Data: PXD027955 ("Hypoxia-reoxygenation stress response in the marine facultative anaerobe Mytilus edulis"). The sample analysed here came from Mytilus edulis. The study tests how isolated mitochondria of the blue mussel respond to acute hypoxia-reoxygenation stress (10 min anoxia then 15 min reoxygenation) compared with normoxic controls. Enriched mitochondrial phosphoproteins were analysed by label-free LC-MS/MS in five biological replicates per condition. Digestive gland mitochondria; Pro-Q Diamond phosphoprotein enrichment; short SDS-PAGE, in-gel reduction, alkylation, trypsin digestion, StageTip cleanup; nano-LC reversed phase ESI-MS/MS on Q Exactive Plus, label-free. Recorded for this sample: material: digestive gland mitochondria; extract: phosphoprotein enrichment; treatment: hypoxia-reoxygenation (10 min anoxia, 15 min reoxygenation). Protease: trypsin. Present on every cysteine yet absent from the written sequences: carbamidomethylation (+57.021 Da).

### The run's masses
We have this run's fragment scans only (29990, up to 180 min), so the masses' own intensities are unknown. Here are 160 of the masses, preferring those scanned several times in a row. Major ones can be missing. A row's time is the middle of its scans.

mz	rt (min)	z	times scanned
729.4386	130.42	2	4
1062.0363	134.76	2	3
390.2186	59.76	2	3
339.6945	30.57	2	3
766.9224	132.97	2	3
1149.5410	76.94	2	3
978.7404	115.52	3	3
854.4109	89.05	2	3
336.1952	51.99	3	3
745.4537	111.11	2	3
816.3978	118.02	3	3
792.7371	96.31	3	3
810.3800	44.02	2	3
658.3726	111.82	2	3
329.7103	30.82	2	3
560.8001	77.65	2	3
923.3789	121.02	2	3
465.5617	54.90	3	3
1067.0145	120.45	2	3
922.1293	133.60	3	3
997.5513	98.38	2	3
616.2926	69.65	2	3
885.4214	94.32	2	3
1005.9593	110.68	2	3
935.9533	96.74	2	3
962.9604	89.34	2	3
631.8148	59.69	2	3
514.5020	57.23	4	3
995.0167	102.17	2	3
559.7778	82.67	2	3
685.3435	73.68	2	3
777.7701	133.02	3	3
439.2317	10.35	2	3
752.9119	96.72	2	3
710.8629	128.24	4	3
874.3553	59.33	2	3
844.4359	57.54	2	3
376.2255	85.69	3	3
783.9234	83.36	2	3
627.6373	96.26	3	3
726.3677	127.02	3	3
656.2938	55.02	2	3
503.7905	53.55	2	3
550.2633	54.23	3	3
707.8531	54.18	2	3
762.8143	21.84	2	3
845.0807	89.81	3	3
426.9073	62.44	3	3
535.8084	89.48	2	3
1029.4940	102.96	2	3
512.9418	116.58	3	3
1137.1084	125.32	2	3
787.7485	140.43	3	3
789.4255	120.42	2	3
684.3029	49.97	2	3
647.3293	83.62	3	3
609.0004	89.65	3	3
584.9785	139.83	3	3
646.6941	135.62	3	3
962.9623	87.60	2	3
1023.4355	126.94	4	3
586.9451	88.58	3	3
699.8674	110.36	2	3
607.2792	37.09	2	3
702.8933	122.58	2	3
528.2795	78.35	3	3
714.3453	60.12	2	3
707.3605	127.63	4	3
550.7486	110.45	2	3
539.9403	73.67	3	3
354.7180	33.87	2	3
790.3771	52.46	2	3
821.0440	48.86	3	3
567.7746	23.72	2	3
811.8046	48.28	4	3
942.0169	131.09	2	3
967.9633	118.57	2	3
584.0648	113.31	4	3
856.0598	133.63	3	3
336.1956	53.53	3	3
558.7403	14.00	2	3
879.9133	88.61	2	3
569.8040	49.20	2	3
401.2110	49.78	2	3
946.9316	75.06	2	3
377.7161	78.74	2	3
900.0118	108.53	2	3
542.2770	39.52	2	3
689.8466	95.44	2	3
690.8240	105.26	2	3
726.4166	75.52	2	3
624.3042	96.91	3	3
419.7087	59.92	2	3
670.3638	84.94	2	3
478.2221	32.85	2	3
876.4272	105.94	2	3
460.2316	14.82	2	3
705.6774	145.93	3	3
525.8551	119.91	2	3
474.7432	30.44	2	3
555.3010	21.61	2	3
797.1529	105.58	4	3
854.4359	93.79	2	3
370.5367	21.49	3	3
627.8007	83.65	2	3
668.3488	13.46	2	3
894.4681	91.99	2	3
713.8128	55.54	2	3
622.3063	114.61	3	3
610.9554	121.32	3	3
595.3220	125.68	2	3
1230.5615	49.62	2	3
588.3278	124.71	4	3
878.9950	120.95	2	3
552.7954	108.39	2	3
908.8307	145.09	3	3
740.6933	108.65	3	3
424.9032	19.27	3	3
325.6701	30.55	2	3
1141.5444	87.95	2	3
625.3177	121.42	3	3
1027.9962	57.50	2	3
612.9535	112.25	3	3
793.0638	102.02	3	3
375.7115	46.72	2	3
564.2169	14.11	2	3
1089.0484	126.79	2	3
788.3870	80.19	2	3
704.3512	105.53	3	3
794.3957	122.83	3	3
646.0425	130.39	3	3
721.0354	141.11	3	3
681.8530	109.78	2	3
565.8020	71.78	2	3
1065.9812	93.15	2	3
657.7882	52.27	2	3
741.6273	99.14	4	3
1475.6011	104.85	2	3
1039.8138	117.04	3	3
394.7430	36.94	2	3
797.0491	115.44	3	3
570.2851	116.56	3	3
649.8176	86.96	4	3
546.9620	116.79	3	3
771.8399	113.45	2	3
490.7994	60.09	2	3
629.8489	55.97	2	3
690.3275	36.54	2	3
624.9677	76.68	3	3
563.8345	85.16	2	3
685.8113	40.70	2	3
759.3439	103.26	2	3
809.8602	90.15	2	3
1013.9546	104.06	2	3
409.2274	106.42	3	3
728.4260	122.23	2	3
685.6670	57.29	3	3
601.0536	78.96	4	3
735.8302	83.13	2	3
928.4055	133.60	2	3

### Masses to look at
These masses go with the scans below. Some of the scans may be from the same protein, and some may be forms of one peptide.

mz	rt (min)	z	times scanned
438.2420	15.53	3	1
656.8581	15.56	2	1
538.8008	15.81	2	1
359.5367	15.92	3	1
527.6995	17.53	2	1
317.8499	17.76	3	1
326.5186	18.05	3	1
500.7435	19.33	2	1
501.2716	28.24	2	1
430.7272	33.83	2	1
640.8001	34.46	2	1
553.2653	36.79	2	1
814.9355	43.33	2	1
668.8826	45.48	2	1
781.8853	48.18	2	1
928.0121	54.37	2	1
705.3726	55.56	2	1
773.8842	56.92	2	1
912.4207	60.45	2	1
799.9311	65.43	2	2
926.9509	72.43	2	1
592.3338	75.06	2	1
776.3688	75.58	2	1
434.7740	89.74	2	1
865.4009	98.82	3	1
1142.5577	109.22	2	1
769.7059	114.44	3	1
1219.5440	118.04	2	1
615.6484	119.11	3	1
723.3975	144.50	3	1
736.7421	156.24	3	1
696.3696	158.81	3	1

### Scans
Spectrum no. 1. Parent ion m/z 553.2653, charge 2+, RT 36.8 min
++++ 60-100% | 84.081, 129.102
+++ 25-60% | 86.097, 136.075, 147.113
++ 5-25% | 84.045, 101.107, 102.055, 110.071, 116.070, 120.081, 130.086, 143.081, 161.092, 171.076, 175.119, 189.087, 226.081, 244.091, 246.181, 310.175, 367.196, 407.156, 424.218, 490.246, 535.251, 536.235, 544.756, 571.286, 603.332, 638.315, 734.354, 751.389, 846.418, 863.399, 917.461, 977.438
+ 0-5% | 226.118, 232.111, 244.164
Shortlist: {"KNEYFGGYK": "90%"}
Annotation: 84.045 -> imm. E-H2O | 84.081 -> imm. K-NH3 | 101.107 -> a1 | 102.055 -> imm. E | 120.081 -> imm. F | 129.102 -> y1-H2O | 130.086 -> y1-NH3 | 136.075 -> imm. Y | 147.113 -> y1 | 226.118 -> b2-NH3 | 310.175 -> y2 | 367.196 -> y3 | 407.156 -> internal NEY | 424.218 -> y4 | 535.251 -> b4 | 544.756 -> p-NH3^2 | 571.286 -> y5 | 734.354 -> y6 | 863.399 -> y7 | 977.438 -> y8

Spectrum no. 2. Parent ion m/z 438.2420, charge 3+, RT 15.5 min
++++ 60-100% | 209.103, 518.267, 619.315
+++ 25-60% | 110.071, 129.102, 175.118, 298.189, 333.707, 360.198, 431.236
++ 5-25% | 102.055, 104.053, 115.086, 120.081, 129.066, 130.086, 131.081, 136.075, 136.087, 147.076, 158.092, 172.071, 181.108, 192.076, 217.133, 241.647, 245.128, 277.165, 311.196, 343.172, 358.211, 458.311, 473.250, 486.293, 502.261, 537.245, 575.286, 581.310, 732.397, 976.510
Shortlist: {"AHKPFLTSAGQR": "99%"}
Annotation: 110.071 -> imm. H | 120.081 -> imm. F | 129.066 -> internal AG | 158.092 -> y1-NH3 | 175.118 -> y1 | 181.108 -> a2 | 209.103 -> b2 | 217.133 -> internal PF-CO | 245.128 -> internal PF | 343.172 -> y3-NH3 | 358.211 -> internal PFL | 360.198 -> y3 | 431.236 -> y4 | 518.267 -> y5 | 619.315 -> y6 | 732.397 -> y7 | 976.510 -> y9

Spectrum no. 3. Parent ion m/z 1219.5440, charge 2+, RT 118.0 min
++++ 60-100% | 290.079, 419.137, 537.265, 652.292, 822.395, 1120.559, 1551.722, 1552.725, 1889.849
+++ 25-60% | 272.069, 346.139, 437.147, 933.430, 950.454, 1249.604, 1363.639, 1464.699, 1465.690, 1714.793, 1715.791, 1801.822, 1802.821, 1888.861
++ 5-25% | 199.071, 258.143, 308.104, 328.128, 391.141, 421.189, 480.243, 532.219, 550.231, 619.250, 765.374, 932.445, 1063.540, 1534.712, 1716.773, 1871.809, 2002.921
Shortlist: {"ECFLSSYSTNEGLQGLDGGFEK": "99%"}
Annotation: 258.143 -> y2-H2O | 272.069 -> b2-H2O | 290.079 -> b2 | 308.104 -> internal CF | 419.137 -> b3-H2O | 421.189 -> internal CFL | 437.147 -> b3 | 480.243 -> y4 | 532.219 -> b4-H2O | 537.265 -> y5 | 550.231 -> b4 | 619.250 -> b5-H2O | 652.292 -> y6 | 765.374 -> y7 | 822.395 -> y8 | 932.445 -> y9-H2O | 933.430 -> y9-NH3 | 950.454 -> y9 | 1063.540 -> y10 | 1120.559 -> y11 | 1249.604 -> y12 | 1363.639 -> y13 | 1464.699 -> y14 | 1465.690 -> y14+i | 1551.722 -> y15 | 1552.725 -> y15+i | 1714.793 -> y16 | 1715.791 -> y16+i | 1801.822 -> y17 | 1802.821 -> y17+i | 1871.809 -> y18-NH3 | 1888.861 -> y18 | 1889.849 -> y18+i

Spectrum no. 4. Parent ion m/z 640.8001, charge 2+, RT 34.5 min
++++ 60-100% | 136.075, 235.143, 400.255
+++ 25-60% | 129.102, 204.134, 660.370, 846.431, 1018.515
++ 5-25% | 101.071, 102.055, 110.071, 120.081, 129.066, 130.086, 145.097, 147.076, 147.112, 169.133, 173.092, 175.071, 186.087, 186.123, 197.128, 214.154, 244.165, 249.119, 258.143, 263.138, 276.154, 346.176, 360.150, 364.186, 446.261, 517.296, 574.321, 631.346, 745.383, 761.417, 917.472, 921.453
Shortlist: {"QLLCDNCTQK as its M+1 isotope": "50%", "QGADDKIEM[Oxidation]EK as its M+1 isotope": "5%"}
Annotation, taking the likeliest candidate: 101.071 -> a1 | 129.102 -> y1-H2O | 130.086 -> y1-NH3 | 147.112 -> y1 | 214.154 -> a2 | 258.143 -> y2-NH3

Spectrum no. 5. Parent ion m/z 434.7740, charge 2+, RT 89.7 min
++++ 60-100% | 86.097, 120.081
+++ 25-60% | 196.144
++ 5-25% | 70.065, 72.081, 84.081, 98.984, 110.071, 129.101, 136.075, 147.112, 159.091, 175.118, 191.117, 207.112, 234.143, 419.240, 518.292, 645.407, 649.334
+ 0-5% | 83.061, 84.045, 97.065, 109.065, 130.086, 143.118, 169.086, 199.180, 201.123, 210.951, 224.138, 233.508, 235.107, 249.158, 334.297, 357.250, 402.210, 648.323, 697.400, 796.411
Shortlist: not identified

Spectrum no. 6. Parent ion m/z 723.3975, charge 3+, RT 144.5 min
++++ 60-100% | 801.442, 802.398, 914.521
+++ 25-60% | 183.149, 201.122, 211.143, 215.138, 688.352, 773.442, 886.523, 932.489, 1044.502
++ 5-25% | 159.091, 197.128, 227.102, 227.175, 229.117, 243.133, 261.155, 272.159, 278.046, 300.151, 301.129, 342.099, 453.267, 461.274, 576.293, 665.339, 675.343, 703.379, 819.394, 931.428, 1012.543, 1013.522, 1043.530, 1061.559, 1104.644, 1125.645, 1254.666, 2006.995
Shortlist: {"TRWPFILPILEPEDTVNK": "99%"}
Annotation: 159.091 -> imm. W | 183.149 -> internal LP-CO | 201.122 -> internal TV | 211.143 -> internal LP | 215.138 -> internal LE-CO | 227.102 -> internal EP | 227.175 -> internal IL | 243.133 -> internal LE | 261.155 -> y2 | 453.267 -> internal PILE | 461.274 -> y4 | 576.293 -> y5 | 688.352 -> b5 | 773.442 -> a6 | 801.442 -> b6 | 802.398 -> y7 | 886.523 -> a7 | 914.521 -> b7 | 931.428 -> y8 | 1044.502 -> y9 | 1254.666 -> y11

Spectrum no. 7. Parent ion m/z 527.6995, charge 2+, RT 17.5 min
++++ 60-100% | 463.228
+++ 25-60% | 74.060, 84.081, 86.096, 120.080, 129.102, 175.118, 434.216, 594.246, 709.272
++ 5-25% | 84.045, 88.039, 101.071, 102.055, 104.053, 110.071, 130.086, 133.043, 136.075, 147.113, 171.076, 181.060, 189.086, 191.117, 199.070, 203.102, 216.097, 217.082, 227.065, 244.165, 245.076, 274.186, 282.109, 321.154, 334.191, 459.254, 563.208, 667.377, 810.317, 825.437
Shortlist: {"EDTDCCVR": "99%"}
Annotation: 74.060 -> imm. T | 84.045 -> imm. E-H2O | 88.039 -> imm. D | 102.055 -> a1 | 133.043 -> imm. C(cam) | 175.118 -> y1 | 217.082 -> a2 | 227.065 -> b2-H2O | 245.076 -> b2 | 274.186 -> y2 | 434.216 -> y3 | 594.246 -> y4 | 709.272 -> y5 | 810.317 -> y6

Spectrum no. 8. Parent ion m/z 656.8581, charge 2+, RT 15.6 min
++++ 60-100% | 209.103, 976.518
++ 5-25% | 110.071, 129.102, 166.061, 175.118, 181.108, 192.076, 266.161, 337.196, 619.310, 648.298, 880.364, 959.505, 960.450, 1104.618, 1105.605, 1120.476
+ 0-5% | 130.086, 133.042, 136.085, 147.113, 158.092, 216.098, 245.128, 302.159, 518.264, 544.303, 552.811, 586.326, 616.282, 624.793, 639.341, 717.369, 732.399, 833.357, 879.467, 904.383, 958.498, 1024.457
The same neutral mass as scan 2, at another charge and at about the same time. Shared peaks include that scan's b2, y1, y5, y6, y7 and y9.
Shortlist: {"AHKPFLTSAGQR": "99%"}
Annotation: 110.071 -> imm. H | 158.092 -> y1-NH3 | 175.118 -> y1 | 181.108 -> a2 | 209.103 -> b2 | 216.098 -> internal SAG | 245.128 -> internal PF | 266.161 -> internal HK | 337.196 -> b3 | 518.264 -> y5 | 544.303 -> y10-NH3^2 | 552.811 -> y10^2 | 619.310 -> y6 | 732.399 -> y7 | 879.467 -> y8 | 958.498 -> y9-H2O | 976.518 -> y9 | 1104.618 -> y10

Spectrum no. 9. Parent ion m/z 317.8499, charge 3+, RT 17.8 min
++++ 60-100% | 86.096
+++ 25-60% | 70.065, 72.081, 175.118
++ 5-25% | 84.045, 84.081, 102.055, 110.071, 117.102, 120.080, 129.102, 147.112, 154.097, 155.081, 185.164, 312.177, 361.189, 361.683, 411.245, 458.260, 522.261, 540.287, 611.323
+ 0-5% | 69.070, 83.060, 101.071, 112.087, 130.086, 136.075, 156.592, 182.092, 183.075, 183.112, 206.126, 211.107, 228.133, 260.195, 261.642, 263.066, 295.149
Shortlist: {"LVQAEVHR": "99%"}
Annotation: 72.081 -> imm. V | 84.045 -> imm. E-H2O | 86.096 -> imm. L/I | 101.071 -> imm. Q | 102.055 -> imm. E | 110.071 -> imm. H | 112.087 -> imm. R-NH3 | 156.592 -> y2^2 | 175.118 -> y1 | 185.164 -> a2 | 206.126 -> y3^2 | 228.133 -> internal VQ | 261.642 -> y4-H2O^2 | 295.149 -> y2-NH3 | 312.177 -> y2 | 361.189 -> y6-H2O^2 | 361.683 -> y6-NH3^2 | 411.245 -> y3 | 540.287 -> y4 | 611.323 -> y5

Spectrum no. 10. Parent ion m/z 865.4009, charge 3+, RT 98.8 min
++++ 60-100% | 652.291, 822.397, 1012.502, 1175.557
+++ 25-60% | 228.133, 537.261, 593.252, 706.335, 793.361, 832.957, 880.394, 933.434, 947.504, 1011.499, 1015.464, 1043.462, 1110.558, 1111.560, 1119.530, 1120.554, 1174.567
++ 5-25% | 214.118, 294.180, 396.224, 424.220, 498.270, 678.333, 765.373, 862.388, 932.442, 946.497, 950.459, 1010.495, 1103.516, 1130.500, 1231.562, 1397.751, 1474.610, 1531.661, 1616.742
Relative to scan 3, the neutral mass is about 156.11 Da heavier. The peaks in common include scan 3's y5, y6, y7, y8, y9 and y11. Shifted by that mass: that scan's b3 to 593.252 (b4 here), b4 to 706.335 (b5 here).
Shortlist: {"RECFLSSYSTNEGLQGLDGGFEK": "98%"}
Annotation: 537.261 -> y5 | 593.252 -> b4 | 652.291 -> y6 | 678.333 -> a5 | 706.335 -> b5 | 765.373 -> y7 | 793.361 -> b6 | 822.397 -> y8 | 862.388 -> b7-H2O | 880.394 -> b7 | 932.442 -> y9-H2O | 933.434 -> y9-NH3 | 950.459 -> y9 | 1015.464 -> a8 | 1043.462 -> b8 | 1103.516 -> y11-NH3 | 1120.554 -> y11 | 1130.500 -> b9 | 1231.562 -> b10 | 1474.610 -> b12 | 1531.661 -> b13

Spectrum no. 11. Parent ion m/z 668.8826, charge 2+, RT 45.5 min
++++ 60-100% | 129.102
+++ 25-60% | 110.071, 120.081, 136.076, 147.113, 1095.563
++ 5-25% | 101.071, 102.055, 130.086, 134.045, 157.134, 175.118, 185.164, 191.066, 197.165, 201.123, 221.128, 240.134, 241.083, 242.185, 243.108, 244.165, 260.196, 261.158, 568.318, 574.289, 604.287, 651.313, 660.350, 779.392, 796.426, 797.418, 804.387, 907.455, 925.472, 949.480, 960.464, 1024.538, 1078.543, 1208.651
Shortlist: {"KLAVEIDGNHIK": "99%"}
Annotation: 102.055 -> imm. E | 110.071 -> imm. H | 129.102 -> y1-H2O | 130.086 -> y1-NH3 | 147.113 -> y1 | 242.185 -> b2 | 260.196 -> y2 | 568.318 -> y5 | 779.392 -> y7-NH3 | 796.426 -> y7 | 907.455 -> y8-H2O | 925.472 -> y8 | 1024.538 -> y9 | 1078.543 -> y10-NH3 | 1095.563 -> y10 | 1208.651 -> y11

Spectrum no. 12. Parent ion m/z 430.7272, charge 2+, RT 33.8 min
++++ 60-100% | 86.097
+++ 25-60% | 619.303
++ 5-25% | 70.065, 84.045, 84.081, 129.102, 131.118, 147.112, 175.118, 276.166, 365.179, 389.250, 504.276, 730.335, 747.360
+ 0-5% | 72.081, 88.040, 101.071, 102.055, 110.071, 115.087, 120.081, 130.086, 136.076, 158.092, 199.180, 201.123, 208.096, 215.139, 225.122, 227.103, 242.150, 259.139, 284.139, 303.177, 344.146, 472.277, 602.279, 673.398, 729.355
Shortlist: {"LQDDLTR": "99%"}
Annotation: 84.045 -> imm. Q-NH3 | 86.097 -> imm. L/I | 88.040 -> imm. D | 101.071 -> imm. Q | 158.092 -> y1-NH3 | 175.118 -> y1 | 215.139 -> internal LT | 225.122 -> b2-NH3 | 242.150 -> b2 | 259.139 -> y2-NH3 | 276.166 -> y2 | 344.146 -> internal DDL | 365.179 -> y6-H2O^2 | 389.250 -> y3 | 504.276 -> y4 | 602.279 -> y5-NH3 | 619.303 -> y5 | 729.355 -> y6-H2O | 730.335 -> y6-NH3 | 747.360 -> y6

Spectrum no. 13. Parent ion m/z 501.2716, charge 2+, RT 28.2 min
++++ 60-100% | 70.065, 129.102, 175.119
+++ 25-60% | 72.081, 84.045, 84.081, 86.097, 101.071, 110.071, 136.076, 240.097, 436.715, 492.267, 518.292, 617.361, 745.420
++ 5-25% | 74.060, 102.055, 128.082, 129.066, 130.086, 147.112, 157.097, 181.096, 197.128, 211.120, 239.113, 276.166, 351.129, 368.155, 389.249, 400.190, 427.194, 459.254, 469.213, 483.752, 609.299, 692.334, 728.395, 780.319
Shortlist: {"QQQVELTR": "99%"}
Annotation: 72.081 -> imm. V | 74.060 -> imm. T | 84.045 -> imm. E-H2O | 86.097 -> imm. L/I | 101.071 -> a1 | 102.055 -> imm. E | 175.119 -> y1 | 239.113 -> b2-H2O | 240.097 -> b2-NH3 | 276.166 -> y2 | 368.155 -> b3-NH3 | 389.249 -> y3 | 492.267 -> p-H2O^2 | 518.292 -> y4 | 617.361 -> y5 | 728.395 -> y6-NH3 | 745.420 -> y6

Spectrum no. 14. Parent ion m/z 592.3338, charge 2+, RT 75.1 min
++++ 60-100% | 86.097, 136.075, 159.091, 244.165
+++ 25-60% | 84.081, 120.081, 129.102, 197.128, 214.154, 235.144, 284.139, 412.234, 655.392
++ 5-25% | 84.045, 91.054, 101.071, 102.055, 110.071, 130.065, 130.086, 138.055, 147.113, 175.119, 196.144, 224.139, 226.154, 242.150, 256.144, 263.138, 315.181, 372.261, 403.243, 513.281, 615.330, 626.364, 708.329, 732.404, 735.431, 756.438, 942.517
Shortlist: {"QLWTPWKPK": "99%"}
Annotation: 84.045 -> imm. Q-NH3 | 84.081 -> imm. K-NH3 | 86.097 -> imm. L/I | 101.071 -> a1 | 129.102 -> y1-H2O | 130.086 -> y1-NH3 | 147.113 -> y1 | 159.091 -> imm. W | 214.154 -> a2 | 224.139 -> b2-H2O | 226.154 -> y2-H2O | 242.150 -> b2 | 244.165 -> y2 | 372.261 -> y3 | 412.234 -> internal PWK | 513.281 -> internal TPWK | 655.392 -> y5 | 756.438 -> y6 | 942.517 -> y7

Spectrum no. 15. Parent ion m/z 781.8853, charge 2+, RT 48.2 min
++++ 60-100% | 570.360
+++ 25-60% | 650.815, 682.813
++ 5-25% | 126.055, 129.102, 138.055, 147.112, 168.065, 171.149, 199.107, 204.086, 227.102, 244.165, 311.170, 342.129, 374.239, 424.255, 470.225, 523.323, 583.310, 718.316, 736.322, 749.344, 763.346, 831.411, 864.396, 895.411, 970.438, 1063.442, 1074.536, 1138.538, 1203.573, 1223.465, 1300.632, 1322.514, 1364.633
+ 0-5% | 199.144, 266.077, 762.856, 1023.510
Shortlist: {"VVPEDKLEEETM[Oxidation]K": "90%"}
Annotation: 129.102 -> y1-H2O | 147.112 -> y1 | 171.149 -> a2 | 199.144 -> b2 | 342.129 -> internal PED | 470.225 -> internal PEDK | 583.310 -> internal PEDKL | 650.815 -> y11-CH4SO^2 | 682.813 -> y11^2 | 831.411 -> y7-CH4SO | 895.411 -> y7 | 1023.510 -> y8 | 1074.536 -> y9-CH4SO | 1138.538 -> y9 | 1203.573 -> y10-CH4SO | 1300.632 -> y11-CH4SO | 1364.633 -> y11

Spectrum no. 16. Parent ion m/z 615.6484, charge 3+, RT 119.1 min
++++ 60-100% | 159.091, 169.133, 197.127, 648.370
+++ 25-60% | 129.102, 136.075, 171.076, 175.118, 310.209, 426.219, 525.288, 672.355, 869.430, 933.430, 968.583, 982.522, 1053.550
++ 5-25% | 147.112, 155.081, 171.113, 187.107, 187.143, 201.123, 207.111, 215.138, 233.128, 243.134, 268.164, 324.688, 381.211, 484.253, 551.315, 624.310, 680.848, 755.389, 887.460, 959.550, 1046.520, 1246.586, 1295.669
Shortlist: {"TSTPVIEALNM[Oxidation]FVNHR": "90%"}
Annotation: 171.076 -> b2-H2O | 175.118 -> y1 | 310.209 -> internal PVI | 426.219 -> y3 | 525.288 -> y4 | 672.355 -> y5 | 755.389 -> y6-CH4SO | 869.430 -> y7-CH4SO | 933.430 -> y7 | 982.522 -> y8-CH4SO | 1046.520 -> y8 | 1053.550 -> y9-CH4SO | 1246.586 -> y10

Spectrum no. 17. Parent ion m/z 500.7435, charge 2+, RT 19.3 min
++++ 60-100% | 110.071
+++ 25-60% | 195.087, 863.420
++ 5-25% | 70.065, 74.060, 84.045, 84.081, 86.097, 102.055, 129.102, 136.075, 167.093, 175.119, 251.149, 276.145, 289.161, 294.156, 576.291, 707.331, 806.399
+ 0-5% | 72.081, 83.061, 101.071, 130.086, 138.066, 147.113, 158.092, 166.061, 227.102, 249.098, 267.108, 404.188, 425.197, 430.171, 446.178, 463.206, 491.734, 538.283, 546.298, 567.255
Shortlist: {"HGVMLCQR": "99%"}
Annotation: 72.081 -> imm. V | 84.045 -> imm. Q-NH3 | 86.097 -> imm. L/I | 101.071 -> imm. Q | 110.071 -> imm. H | 158.092 -> y1-NH3 | 167.093 -> a2 | 175.119 -> y1 | 195.087 -> b2 | 276.145 -> b3-H2O | 294.156 -> b3 | 425.197 -> b4 | 446.178 -> y3-NH3 | 463.206 -> y3 | 491.734 -> p-H2O^2 | 538.283 -> b5 | 576.291 -> y4 | 707.331 -> y5 | 806.399 -> y6 | 863.420 -> y7

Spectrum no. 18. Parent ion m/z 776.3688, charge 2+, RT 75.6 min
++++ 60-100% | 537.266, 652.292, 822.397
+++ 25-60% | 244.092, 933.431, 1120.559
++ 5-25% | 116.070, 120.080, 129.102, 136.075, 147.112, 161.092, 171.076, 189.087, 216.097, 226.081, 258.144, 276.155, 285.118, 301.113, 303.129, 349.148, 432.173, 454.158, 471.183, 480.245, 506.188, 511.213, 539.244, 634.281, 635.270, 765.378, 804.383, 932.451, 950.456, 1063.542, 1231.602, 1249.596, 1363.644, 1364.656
Relative to scan 3, this peptide measures about 886.35 Da lighter. Shared peaks include scan 3's y6, y7, y8, y9, y10, y11, y12 and y13.
Shortlist: {"STNEGLQGLDGGFEK": "99%"}
Annotation: 120.080 -> imm. F | 129.102 -> y1-H2O | 147.112 -> y1 | 161.092 -> a2 | 171.076 -> b2-H2O | 189.087 -> b2 | 216.097 -> internal TN | 226.081 -> internal NE-H2O | 244.092 -> internal NE | 258.144 -> y2-H2O | 276.155 -> y2 | 285.118 -> b3-H2O | 301.113 -> internal NEG | 303.129 -> b3 | 432.173 -> b4 | 471.183 -> b5-H2O | 480.245 -> y4 | 537.266 -> y5 | 634.281 -> y6-H2O | 635.270 -> y6-NH3 | 652.292 -> y6 | 765.378 -> y7 | 804.383 -> y8-H2O | 822.397 -> y8 | 932.451 -> y9-H2O | 933.431 -> y9-NH3 | 950.456 -> y9 | 1063.542 -> y10 | 1120.559 -> y11 | 1231.602 -> y12-H2O | 1249.596 -> y12 | 1363.644 -> y13 | 1364.656 -> y13+i

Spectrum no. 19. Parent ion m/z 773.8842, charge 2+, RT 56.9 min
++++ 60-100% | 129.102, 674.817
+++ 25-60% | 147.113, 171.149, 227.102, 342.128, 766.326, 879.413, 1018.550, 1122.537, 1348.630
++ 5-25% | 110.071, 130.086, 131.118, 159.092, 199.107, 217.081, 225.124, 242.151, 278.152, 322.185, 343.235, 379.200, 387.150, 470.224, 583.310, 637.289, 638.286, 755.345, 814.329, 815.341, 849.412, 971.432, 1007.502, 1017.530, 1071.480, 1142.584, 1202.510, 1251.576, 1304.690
Compared with scan 15, the neutral mass is about 16.00 Da lighter. Recurring here: scan 15's y1. Shifted by that mass, divided by the ion's charge: that scan's y7 to 879.413, y8 to 1007.502, y9 to 1122.537, y11 to 1348.630, y11^2 to 674.817.
Shortlist: {"VVPEDKLEEETMK": "99%"}
Annotation: 129.102 -> y1-H2O | 130.086 -> y1-NH3 | 147.113 -> y1 | 171.149 -> a2 | 199.107 -> internal PE-CO | 227.102 -> internal PE | 278.152 -> y2 | 342.128 -> internal PED | 379.200 -> y3 | 470.224 -> internal PEDK | 583.310 -> internal PEDKL | 637.289 -> y5 | 674.817 -> y11^2 | 766.326 -> y6 | 879.413 -> y7 | 1007.502 -> y8 | 1122.537 -> y9 | 1251.576 -> y10 | 1348.630 -> y11

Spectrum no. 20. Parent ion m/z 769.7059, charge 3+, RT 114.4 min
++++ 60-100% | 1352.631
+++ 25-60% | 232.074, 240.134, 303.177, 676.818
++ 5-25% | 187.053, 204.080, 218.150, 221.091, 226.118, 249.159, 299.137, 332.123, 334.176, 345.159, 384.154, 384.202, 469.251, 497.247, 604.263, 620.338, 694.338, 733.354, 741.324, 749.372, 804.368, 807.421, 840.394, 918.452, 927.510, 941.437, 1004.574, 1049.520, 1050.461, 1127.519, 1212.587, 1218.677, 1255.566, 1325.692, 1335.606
Shortlist: unknown

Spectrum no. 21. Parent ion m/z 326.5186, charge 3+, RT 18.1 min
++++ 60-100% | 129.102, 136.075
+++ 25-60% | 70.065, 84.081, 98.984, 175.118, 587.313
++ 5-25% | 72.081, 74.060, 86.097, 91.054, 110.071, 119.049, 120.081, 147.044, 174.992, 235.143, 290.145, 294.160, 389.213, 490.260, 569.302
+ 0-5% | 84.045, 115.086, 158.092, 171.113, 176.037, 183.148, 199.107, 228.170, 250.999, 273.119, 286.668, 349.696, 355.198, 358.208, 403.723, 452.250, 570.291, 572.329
Shortlist: {"YVKPTVDR": "99%"}
Annotation: 70.065 -> imm. P | 72.081 -> imm. V | 74.060 -> imm. T | 84.081 -> imm. K-NH3 | 136.075 -> imm. Y | 158.092 -> y1-NH3 | 171.113 -> internal PT-CO | 175.118 -> y1 | 199.107 -> internal PT | 228.170 -> internal VK | 235.143 -> a2 | 273.119 -> y2-NH3 | 290.145 -> y2 | 294.160 -> y5^2 | 349.696 -> y6-NH3^2 | 358.208 -> y6^2 | 389.213 -> y3 | 490.260 -> y4 | 569.302 -> y5-H2O | 570.291 -> y5-NH3 | 587.313 -> y5

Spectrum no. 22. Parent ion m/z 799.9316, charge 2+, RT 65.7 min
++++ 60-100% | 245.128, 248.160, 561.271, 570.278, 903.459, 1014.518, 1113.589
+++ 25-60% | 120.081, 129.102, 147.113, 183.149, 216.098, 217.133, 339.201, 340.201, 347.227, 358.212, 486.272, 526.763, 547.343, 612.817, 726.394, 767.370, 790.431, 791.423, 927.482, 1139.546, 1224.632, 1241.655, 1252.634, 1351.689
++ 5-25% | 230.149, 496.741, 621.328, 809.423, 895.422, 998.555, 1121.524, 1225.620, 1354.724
Shortlist: {"FPIQVSHNESLVTK": "99%"}
Annotation: 120.081 -> imm. F | 129.102 -> y1-H2O | 147.113 -> y1 | 217.133 -> a2 | 230.149 -> y2-H2O | 245.128 -> b2 | 248.160 -> y2 | 339.201 -> internal PIQ | 340.201 -> b3-H2O | 347.227 -> y3 | 358.212 -> b3 | 486.272 -> b4 | 526.763 -> b9^2 | 547.343 -> y5 | 561.271 -> b10-H2O^2 | 570.278 -> b10^2 | 612.817 -> y11-NH3^2 | 621.328 -> y11^2 | 726.394 -> y13^2 | 790.431 -> y7 | 791.423 -> p-NH3^2 | 809.423 -> b7 | 927.482 -> y8 | 1014.518 -> y9 | 1113.589 -> y10 | 1121.524 -> b10-H2O | 1139.546 -> b10 | 1224.632 -> y11-NH3 | 1241.655 -> y11 | 1252.634 -> b11 | 1351.689 -> b12 | 1354.724 -> y12

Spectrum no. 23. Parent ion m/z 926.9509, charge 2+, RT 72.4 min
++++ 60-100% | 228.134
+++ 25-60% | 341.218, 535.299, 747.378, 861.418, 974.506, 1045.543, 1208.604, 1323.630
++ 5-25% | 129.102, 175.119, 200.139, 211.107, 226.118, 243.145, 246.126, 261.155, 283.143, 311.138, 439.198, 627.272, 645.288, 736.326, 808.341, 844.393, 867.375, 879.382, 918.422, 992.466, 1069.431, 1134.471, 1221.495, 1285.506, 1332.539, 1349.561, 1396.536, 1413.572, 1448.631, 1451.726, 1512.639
Shortlist: {"TGENKDYAINPDFVNR": "99%"}
Annotation: 175.119 -> y1 | 200.139 -> internal IN-CO | 228.134 -> internal IN | 243.145 -> internal NK | 535.299 -> y4 | 627.272 -> b6-H2O | 645.288 -> b6 | 747.378 -> y6 | 808.341 -> b7 | 844.393 -> y7-NH3 | 861.418 -> y7 | 879.382 -> b8 | 918.422 -> p-NH3^2 | 974.506 -> y8 | 992.466 -> b9 | 1045.543 -> y9 | 1208.604 -> y10 | 1323.630 -> y11 | 1448.631 -> b13-NH3 | 1451.726 -> y12

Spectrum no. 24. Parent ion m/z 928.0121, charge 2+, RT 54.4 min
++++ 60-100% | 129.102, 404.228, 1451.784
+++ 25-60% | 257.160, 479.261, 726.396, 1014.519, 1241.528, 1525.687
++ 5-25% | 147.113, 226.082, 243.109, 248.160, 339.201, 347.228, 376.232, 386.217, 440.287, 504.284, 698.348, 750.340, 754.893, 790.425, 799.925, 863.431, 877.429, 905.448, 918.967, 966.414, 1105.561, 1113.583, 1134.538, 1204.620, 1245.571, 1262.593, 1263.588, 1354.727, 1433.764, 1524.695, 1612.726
Against scan 22, this peptide measures about 256.16 Da heavier. Shared peaks include that scan's y1, y2, y3, y7, y9, y10, y12 and y13^2. Shifted by that mass, divided by the ion's charge: scan 22's b10^2 to 698.348 (b13^2 here).
Shortlist: {"AGKFPIQVSHNESLVTK": "99%"}
Annotation: 129.102 -> y1-H2O | 147.113 -> y1 | 248.160 -> y2 | 257.160 -> b3 | 339.201 -> internal PIQ | 347.228 -> y3 | 376.232 -> a4 | 386.217 -> b4-H2O | 404.228 -> b4 | 698.348 -> b13^2 | 726.396 -> y13^2 | 754.893 -> b14^2 | 790.425 -> y7 | 799.925 -> y14^2 | 1014.519 -> y9 | 1113.583 -> y10 | 1354.727 -> y12 | 1433.764 -> y13-H2O | 1451.784 -> y13

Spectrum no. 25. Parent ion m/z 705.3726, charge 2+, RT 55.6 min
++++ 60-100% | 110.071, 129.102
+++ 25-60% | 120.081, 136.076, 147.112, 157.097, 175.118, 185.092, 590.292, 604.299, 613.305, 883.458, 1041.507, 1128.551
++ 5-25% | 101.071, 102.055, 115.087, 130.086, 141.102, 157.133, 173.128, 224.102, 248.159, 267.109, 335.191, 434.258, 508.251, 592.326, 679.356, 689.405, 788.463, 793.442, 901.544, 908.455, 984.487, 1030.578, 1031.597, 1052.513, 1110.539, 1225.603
Shortlist: {"LAPSGTGFSSAVSTK": "90%"}
Annotation: 120.081 -> imm. F | 129.102 -> y1-H2O | 130.086 -> y1-NH3 | 147.112 -> y1 | 157.097 -> internal PS-CO | 157.133 -> a2 | 185.092 -> internal PS | 248.159 -> y2 | 335.191 -> y3 | 434.258 -> y4 | 592.326 -> y6 | 604.299 -> y13-H2O^2 | 613.305 -> y13^2 | 679.356 -> y7 | 883.458 -> y9 | 984.487 -> y10 | 1041.507 -> y11 | 1110.539 -> y12-H2O | 1128.551 -> y12 | 1225.603 -> y13

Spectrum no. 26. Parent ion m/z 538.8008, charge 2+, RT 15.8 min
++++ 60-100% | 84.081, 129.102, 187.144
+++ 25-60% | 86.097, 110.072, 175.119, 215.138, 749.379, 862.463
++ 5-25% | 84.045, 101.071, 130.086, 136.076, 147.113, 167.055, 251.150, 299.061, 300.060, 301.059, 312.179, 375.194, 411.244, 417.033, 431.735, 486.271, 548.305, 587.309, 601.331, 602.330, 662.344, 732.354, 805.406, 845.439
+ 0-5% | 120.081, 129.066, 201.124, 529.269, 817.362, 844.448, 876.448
Shortlist: {"TLISNHVHR": "99%"}
Annotation: 86.097 -> imm. L/I | 110.072 -> imm. H | 175.119 -> y1 | 187.144 -> a2 | 201.124 -> internal IS | 215.138 -> b2 | 312.179 -> y2 | 375.194 -> y6^2 | 411.244 -> y3 | 431.735 -> y7^2 | 548.305 -> y4 | 662.344 -> y5 | 732.354 -> y6-NH3 | 749.379 -> y6 | 844.448 -> y7-H2O | 845.439 -> y7-NH3 | 862.463 -> y7

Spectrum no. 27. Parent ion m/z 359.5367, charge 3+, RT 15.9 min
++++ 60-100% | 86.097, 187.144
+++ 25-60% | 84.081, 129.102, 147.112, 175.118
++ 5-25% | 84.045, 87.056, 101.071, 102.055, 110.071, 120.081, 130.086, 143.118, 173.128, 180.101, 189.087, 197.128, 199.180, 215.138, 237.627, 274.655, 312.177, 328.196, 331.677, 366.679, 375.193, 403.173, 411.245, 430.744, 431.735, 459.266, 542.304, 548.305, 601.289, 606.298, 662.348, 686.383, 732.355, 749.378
The same neutral mass as scan 26, in a different charge state and at about the same time. Recurring here: scan 26's y1, y2, y3, y4, y5, y6, y6^2 and y7^2.
Shortlist: {"TLISNHVHR": "99%"}
Annotation: 86.097 -> imm. L/I | 87.056 -> imm. N | 110.071 -> imm. H | 175.118 -> y1 | 187.144 -> a2 | 197.128 -> b2-H2O | 215.138 -> b2 | 274.655 -> y4^2 | 312.177 -> y2 | 331.677 -> y5^2 | 366.679 -> y6-NH3^2 | 375.193 -> y6^2 | 411.245 -> y3 | 431.735 -> y7^2 | 548.305 -> y4 | 662.348 -> y5 | 732.355 -> y6-NH3 | 749.378 -> y6

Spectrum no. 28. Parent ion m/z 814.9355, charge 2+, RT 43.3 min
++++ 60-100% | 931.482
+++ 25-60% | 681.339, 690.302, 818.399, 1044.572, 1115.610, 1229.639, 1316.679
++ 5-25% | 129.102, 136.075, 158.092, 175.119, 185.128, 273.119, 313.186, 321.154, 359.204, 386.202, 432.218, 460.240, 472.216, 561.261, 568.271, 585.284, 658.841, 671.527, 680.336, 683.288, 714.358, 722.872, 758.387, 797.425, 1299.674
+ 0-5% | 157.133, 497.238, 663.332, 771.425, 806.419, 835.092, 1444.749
Shortlist: {"LAQSNAILKEEQER": "99%"}
Annotation: 157.133 -> a2 | 158.092 -> y1-NH3 | 175.119 -> y1 | 185.128 -> b2 | 273.119 -> internal SNA | 313.186 -> b3 | 386.202 -> internal SNAI | 432.218 -> y3 | 497.238 -> b5-NH3 | 561.261 -> y4 | 568.271 -> b6-NH3 | 658.841 -> y11^2 | 690.302 -> y5 | 714.358 -> y12-NH3^2 | 722.872 -> y12^2 | 758.387 -> y13^2 | 806.419 -> p-NH3^2 | 818.399 -> y6 | 931.482 -> y7 | 1044.572 -> y8 | 1115.610 -> y9 | 1229.639 -> y10 | 1316.679 -> y11 | 1444.749 -> y12

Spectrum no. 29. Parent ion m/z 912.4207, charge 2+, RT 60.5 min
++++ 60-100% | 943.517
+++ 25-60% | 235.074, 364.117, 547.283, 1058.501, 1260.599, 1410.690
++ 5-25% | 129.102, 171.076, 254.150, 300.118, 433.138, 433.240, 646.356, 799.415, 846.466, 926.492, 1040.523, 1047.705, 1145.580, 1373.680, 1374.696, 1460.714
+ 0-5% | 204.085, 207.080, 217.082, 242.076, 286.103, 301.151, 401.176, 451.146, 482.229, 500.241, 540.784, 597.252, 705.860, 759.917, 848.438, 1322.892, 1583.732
Shortlist: {"M[Oxidation]SESLDSDPSLVNSQAK": "99%"}
Annotation: 129.102 -> y1-H2O | 171.076 -> b2-CH4SO | 207.080 -> a2 | 217.082 -> internal SE | 235.074 -> b2 | 300.118 -> b3-CH4SO | 301.151 -> internal VNS | 364.117 -> b3 | 401.176 -> internal NSQA | 433.138 -> b4-H2O | 433.240 -> y4 | 451.146 -> b4 | 547.283 -> y5 | 646.356 -> y6 | 846.466 -> y8 | 926.492 -> y9-NH3 | 943.517 -> y9 | 1040.523 -> y10-H2O | 1145.580 -> y11 | 1260.599 -> y12 | 1373.680 -> y13 | 1460.714 -> y14

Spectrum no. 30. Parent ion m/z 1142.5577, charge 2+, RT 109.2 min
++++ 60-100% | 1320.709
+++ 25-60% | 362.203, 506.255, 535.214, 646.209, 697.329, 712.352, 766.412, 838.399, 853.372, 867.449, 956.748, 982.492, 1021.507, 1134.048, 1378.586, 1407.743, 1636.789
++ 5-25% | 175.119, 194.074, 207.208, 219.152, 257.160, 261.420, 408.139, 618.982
Shortlist: {"GAENYLDNSPLKDTFLGSSQK": "90%"}
Annotation: 257.160 -> y2-H2O | 362.203 -> y3 | 506.255 -> y5 | 535.214 -> b5 | 766.412 -> y7 | 867.449 -> y8 | 982.492 -> y9 | 1134.048 -> p-NH3^2 | 1320.709 -> y12 | 1407.743 -> y13

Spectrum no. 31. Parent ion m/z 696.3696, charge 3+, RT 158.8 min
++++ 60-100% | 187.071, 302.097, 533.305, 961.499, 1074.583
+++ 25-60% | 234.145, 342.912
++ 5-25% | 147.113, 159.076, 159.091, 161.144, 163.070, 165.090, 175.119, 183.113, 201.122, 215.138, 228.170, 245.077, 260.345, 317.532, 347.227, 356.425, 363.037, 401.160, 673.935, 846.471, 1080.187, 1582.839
Shortlist: {"DADVVTLEGIIDEAIWLSK": "99%"}
Annotation: 147.113 -> y1 | 159.076 -> a2 | 159.091 -> imm. W | 183.113 -> internal VT-H2O | 187.071 -> b2 | 201.122 -> internal VT | 215.138 -> internal TL | 234.145 -> y2 | 245.077 -> internal DE | 302.097 -> b3 | 347.227 -> y3 | 533.305 -> y4 | 846.471 -> y7 | 961.499 -> y8 | 1074.583 -> y9

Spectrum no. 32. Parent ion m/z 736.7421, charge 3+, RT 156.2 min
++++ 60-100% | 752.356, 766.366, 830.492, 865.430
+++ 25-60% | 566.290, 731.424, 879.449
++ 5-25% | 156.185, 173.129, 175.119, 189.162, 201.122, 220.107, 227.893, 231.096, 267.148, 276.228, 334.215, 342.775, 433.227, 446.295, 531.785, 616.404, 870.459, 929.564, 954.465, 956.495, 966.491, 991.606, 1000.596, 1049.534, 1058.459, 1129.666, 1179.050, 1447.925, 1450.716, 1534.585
Shortlist: {"VHSELADLLTEAVVDAVLSVK": "99%"}
Annotation: 173.129 -> internal LS-CO | 201.122 -> internal LS | 231.096 -> internal TE | 433.227 -> b8^2 | 446.295 -> y4 | 566.290 -> b5 | 616.404 -> y6 | 731.424 -> y7 | 752.356 -> b7 | 830.492 -> y8 | 865.430 -> b8 | 929.564 -> y9 | 1000.596 -> y10

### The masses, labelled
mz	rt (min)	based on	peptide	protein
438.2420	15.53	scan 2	AHKPFLTSAGQR	K16330 (A0A8S3QAM9)
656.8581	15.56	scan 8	AHKPFLTSAGQR	K16330 (A0A8S3QAM9)
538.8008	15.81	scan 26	TLISNHVHR	PRKAG (A0A8S3Q857)
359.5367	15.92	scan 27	TLISNHVHR	PRKAG (A0A8S3Q857)
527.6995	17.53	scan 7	EDTDCCVR	Phospholipid scramblase (A0A8S3S5J4)
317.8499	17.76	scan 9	LVQAEVHR	PRKAG (A0A8S3Q857)
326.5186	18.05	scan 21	YVKPTVDR	PLIN2 (A0A8S3UGE5)
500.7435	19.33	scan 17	HGVMLCQR	K16330 (A0A8S3QAM9)
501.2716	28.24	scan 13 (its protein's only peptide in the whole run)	QQQVELTR	CCKAR (A0A8S3VFB1) (rests on one peptide)
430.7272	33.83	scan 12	LQDDLTR	Enoyl-CoA hydratase domain-containing protein 3, mitochondrial (A0A8S3TPF0)
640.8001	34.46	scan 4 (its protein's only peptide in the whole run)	QLLCDNCTQK as its M+1 isotope (uncertain)	B box-type domain-containing protein (A0A8S3UWK2), if the peptide is right (rests on one peptide)
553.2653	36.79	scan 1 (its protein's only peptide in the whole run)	KNEYFGGYK	XDH (A0A8S3VPG4) (rests on one peptide)
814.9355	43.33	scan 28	LAQSNAILKEEQER	Beta-taxilin,Alpha-taxilin,Gamma-taxilin (A0A8S3QV05)
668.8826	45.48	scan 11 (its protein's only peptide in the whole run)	KLAVEIDGNHIK	B box-type domain-containing protein (A0A8S3UWK2) (rests on one peptide)
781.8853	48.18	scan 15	VVPEDKLEEETM[Oxidation]K	Enoyl-CoA hydratase domain-containing protein 3, mitochondrial (A0A8S3TPF0)
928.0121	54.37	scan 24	AGKFPIQVSHNESLVTK	RP-L10Ae (A0A8S3R1D1)
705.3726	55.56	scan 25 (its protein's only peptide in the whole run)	LAPSGTGFSSAVSTK	non-specific serine/threonine protein kinase (A0A8S3VBK5) (rests on one peptide)
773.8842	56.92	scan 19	VVPEDKLEEETMK	Enoyl-CoA hydratase domain-containing protein 3, mitochondrial (A0A8S3TPF0)
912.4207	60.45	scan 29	M[Oxidation]SESLDSDPSLVNSQAK	RAB3C (A0A8S3S1M6)
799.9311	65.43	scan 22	FPIQVSHNESLVTK	RP-L10Ae (A0A8S3R1D1)
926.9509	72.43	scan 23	TGENKDYAINPDFVNR	Endonuclease (A0A8S3SQ46)
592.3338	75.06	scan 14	QLWTPWKPK	Phospholipid scramblase (A0A8S3S5J4)
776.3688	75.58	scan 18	STNEGLQGLDGGFEK	ATP8 (F8R4Z3)
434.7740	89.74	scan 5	unassigned	-
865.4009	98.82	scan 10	RECFLSSYSTNEGLQGLDGGFEK	ATP8 (F8R4Z3)
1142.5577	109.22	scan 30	GAENYLDNSPLKDTFLGSSQK	Cytochrome P450 (A0A8S3QR26)
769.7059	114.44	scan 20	unassigned	-
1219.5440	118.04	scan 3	ECFLSSYSTNEGLQGLDGGFEK	ATP8 (F8R4Z3)
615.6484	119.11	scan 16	TSTPVIEALNM[Oxidation]FVNHR	PRKAG (A0A8S3Q857)
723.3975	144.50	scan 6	TRWPFILPILEPEDTVNK	Uncharacterized protein (A0A8S3SCU9)
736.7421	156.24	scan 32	VHSELADLLTEAVVDAVLSVK	CCT6 (A0A8S3R0A9)
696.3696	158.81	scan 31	DADVVTLEGIIDEAIWLSK	K16330 (A0A8S3QAM9)

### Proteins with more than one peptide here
- Scans 2, 8, 17 and 31: 3 peptides of K16330 (MEDL_6946, A0A8S3QAM9). These scans cover residues 448-459, 489-507 and 523-530 of its 639 residues.
- Scans 3, 10 and 18: 3 peptides of ATP8 (F8R4Z3). These scans cover residues 30-52 of its 84 residues.
- Scans 7 and 14: 2 peptides of Phospholipid scramblase (MEDL_27430, A0A8S3S5J4). These scans cover residues 71-78 and 136-144 of its 237 residues.
- Scans 9, 16, 26 and 27: 3 peptides of PRKAG (MEDL_5895, A0A8S3Q857). These scans cover residues 425-433, 490-505 and 575-582 of its 618 residues.
- Scans 12, 15 and 19: 2 peptides of Enoyl-CoA hydratase domain-containing protein 3, mitochondrial (MEDL_43579, A0A8S3TPF0). These scans cover residues 65-71 and 208-220 of its 1520 residues.
- Scans 22 and 24: 2 peptides of RP-L10Ae (MEDL_15486, A0A8S3R1D1). These scans cover residues 75-91 of its 161 residues.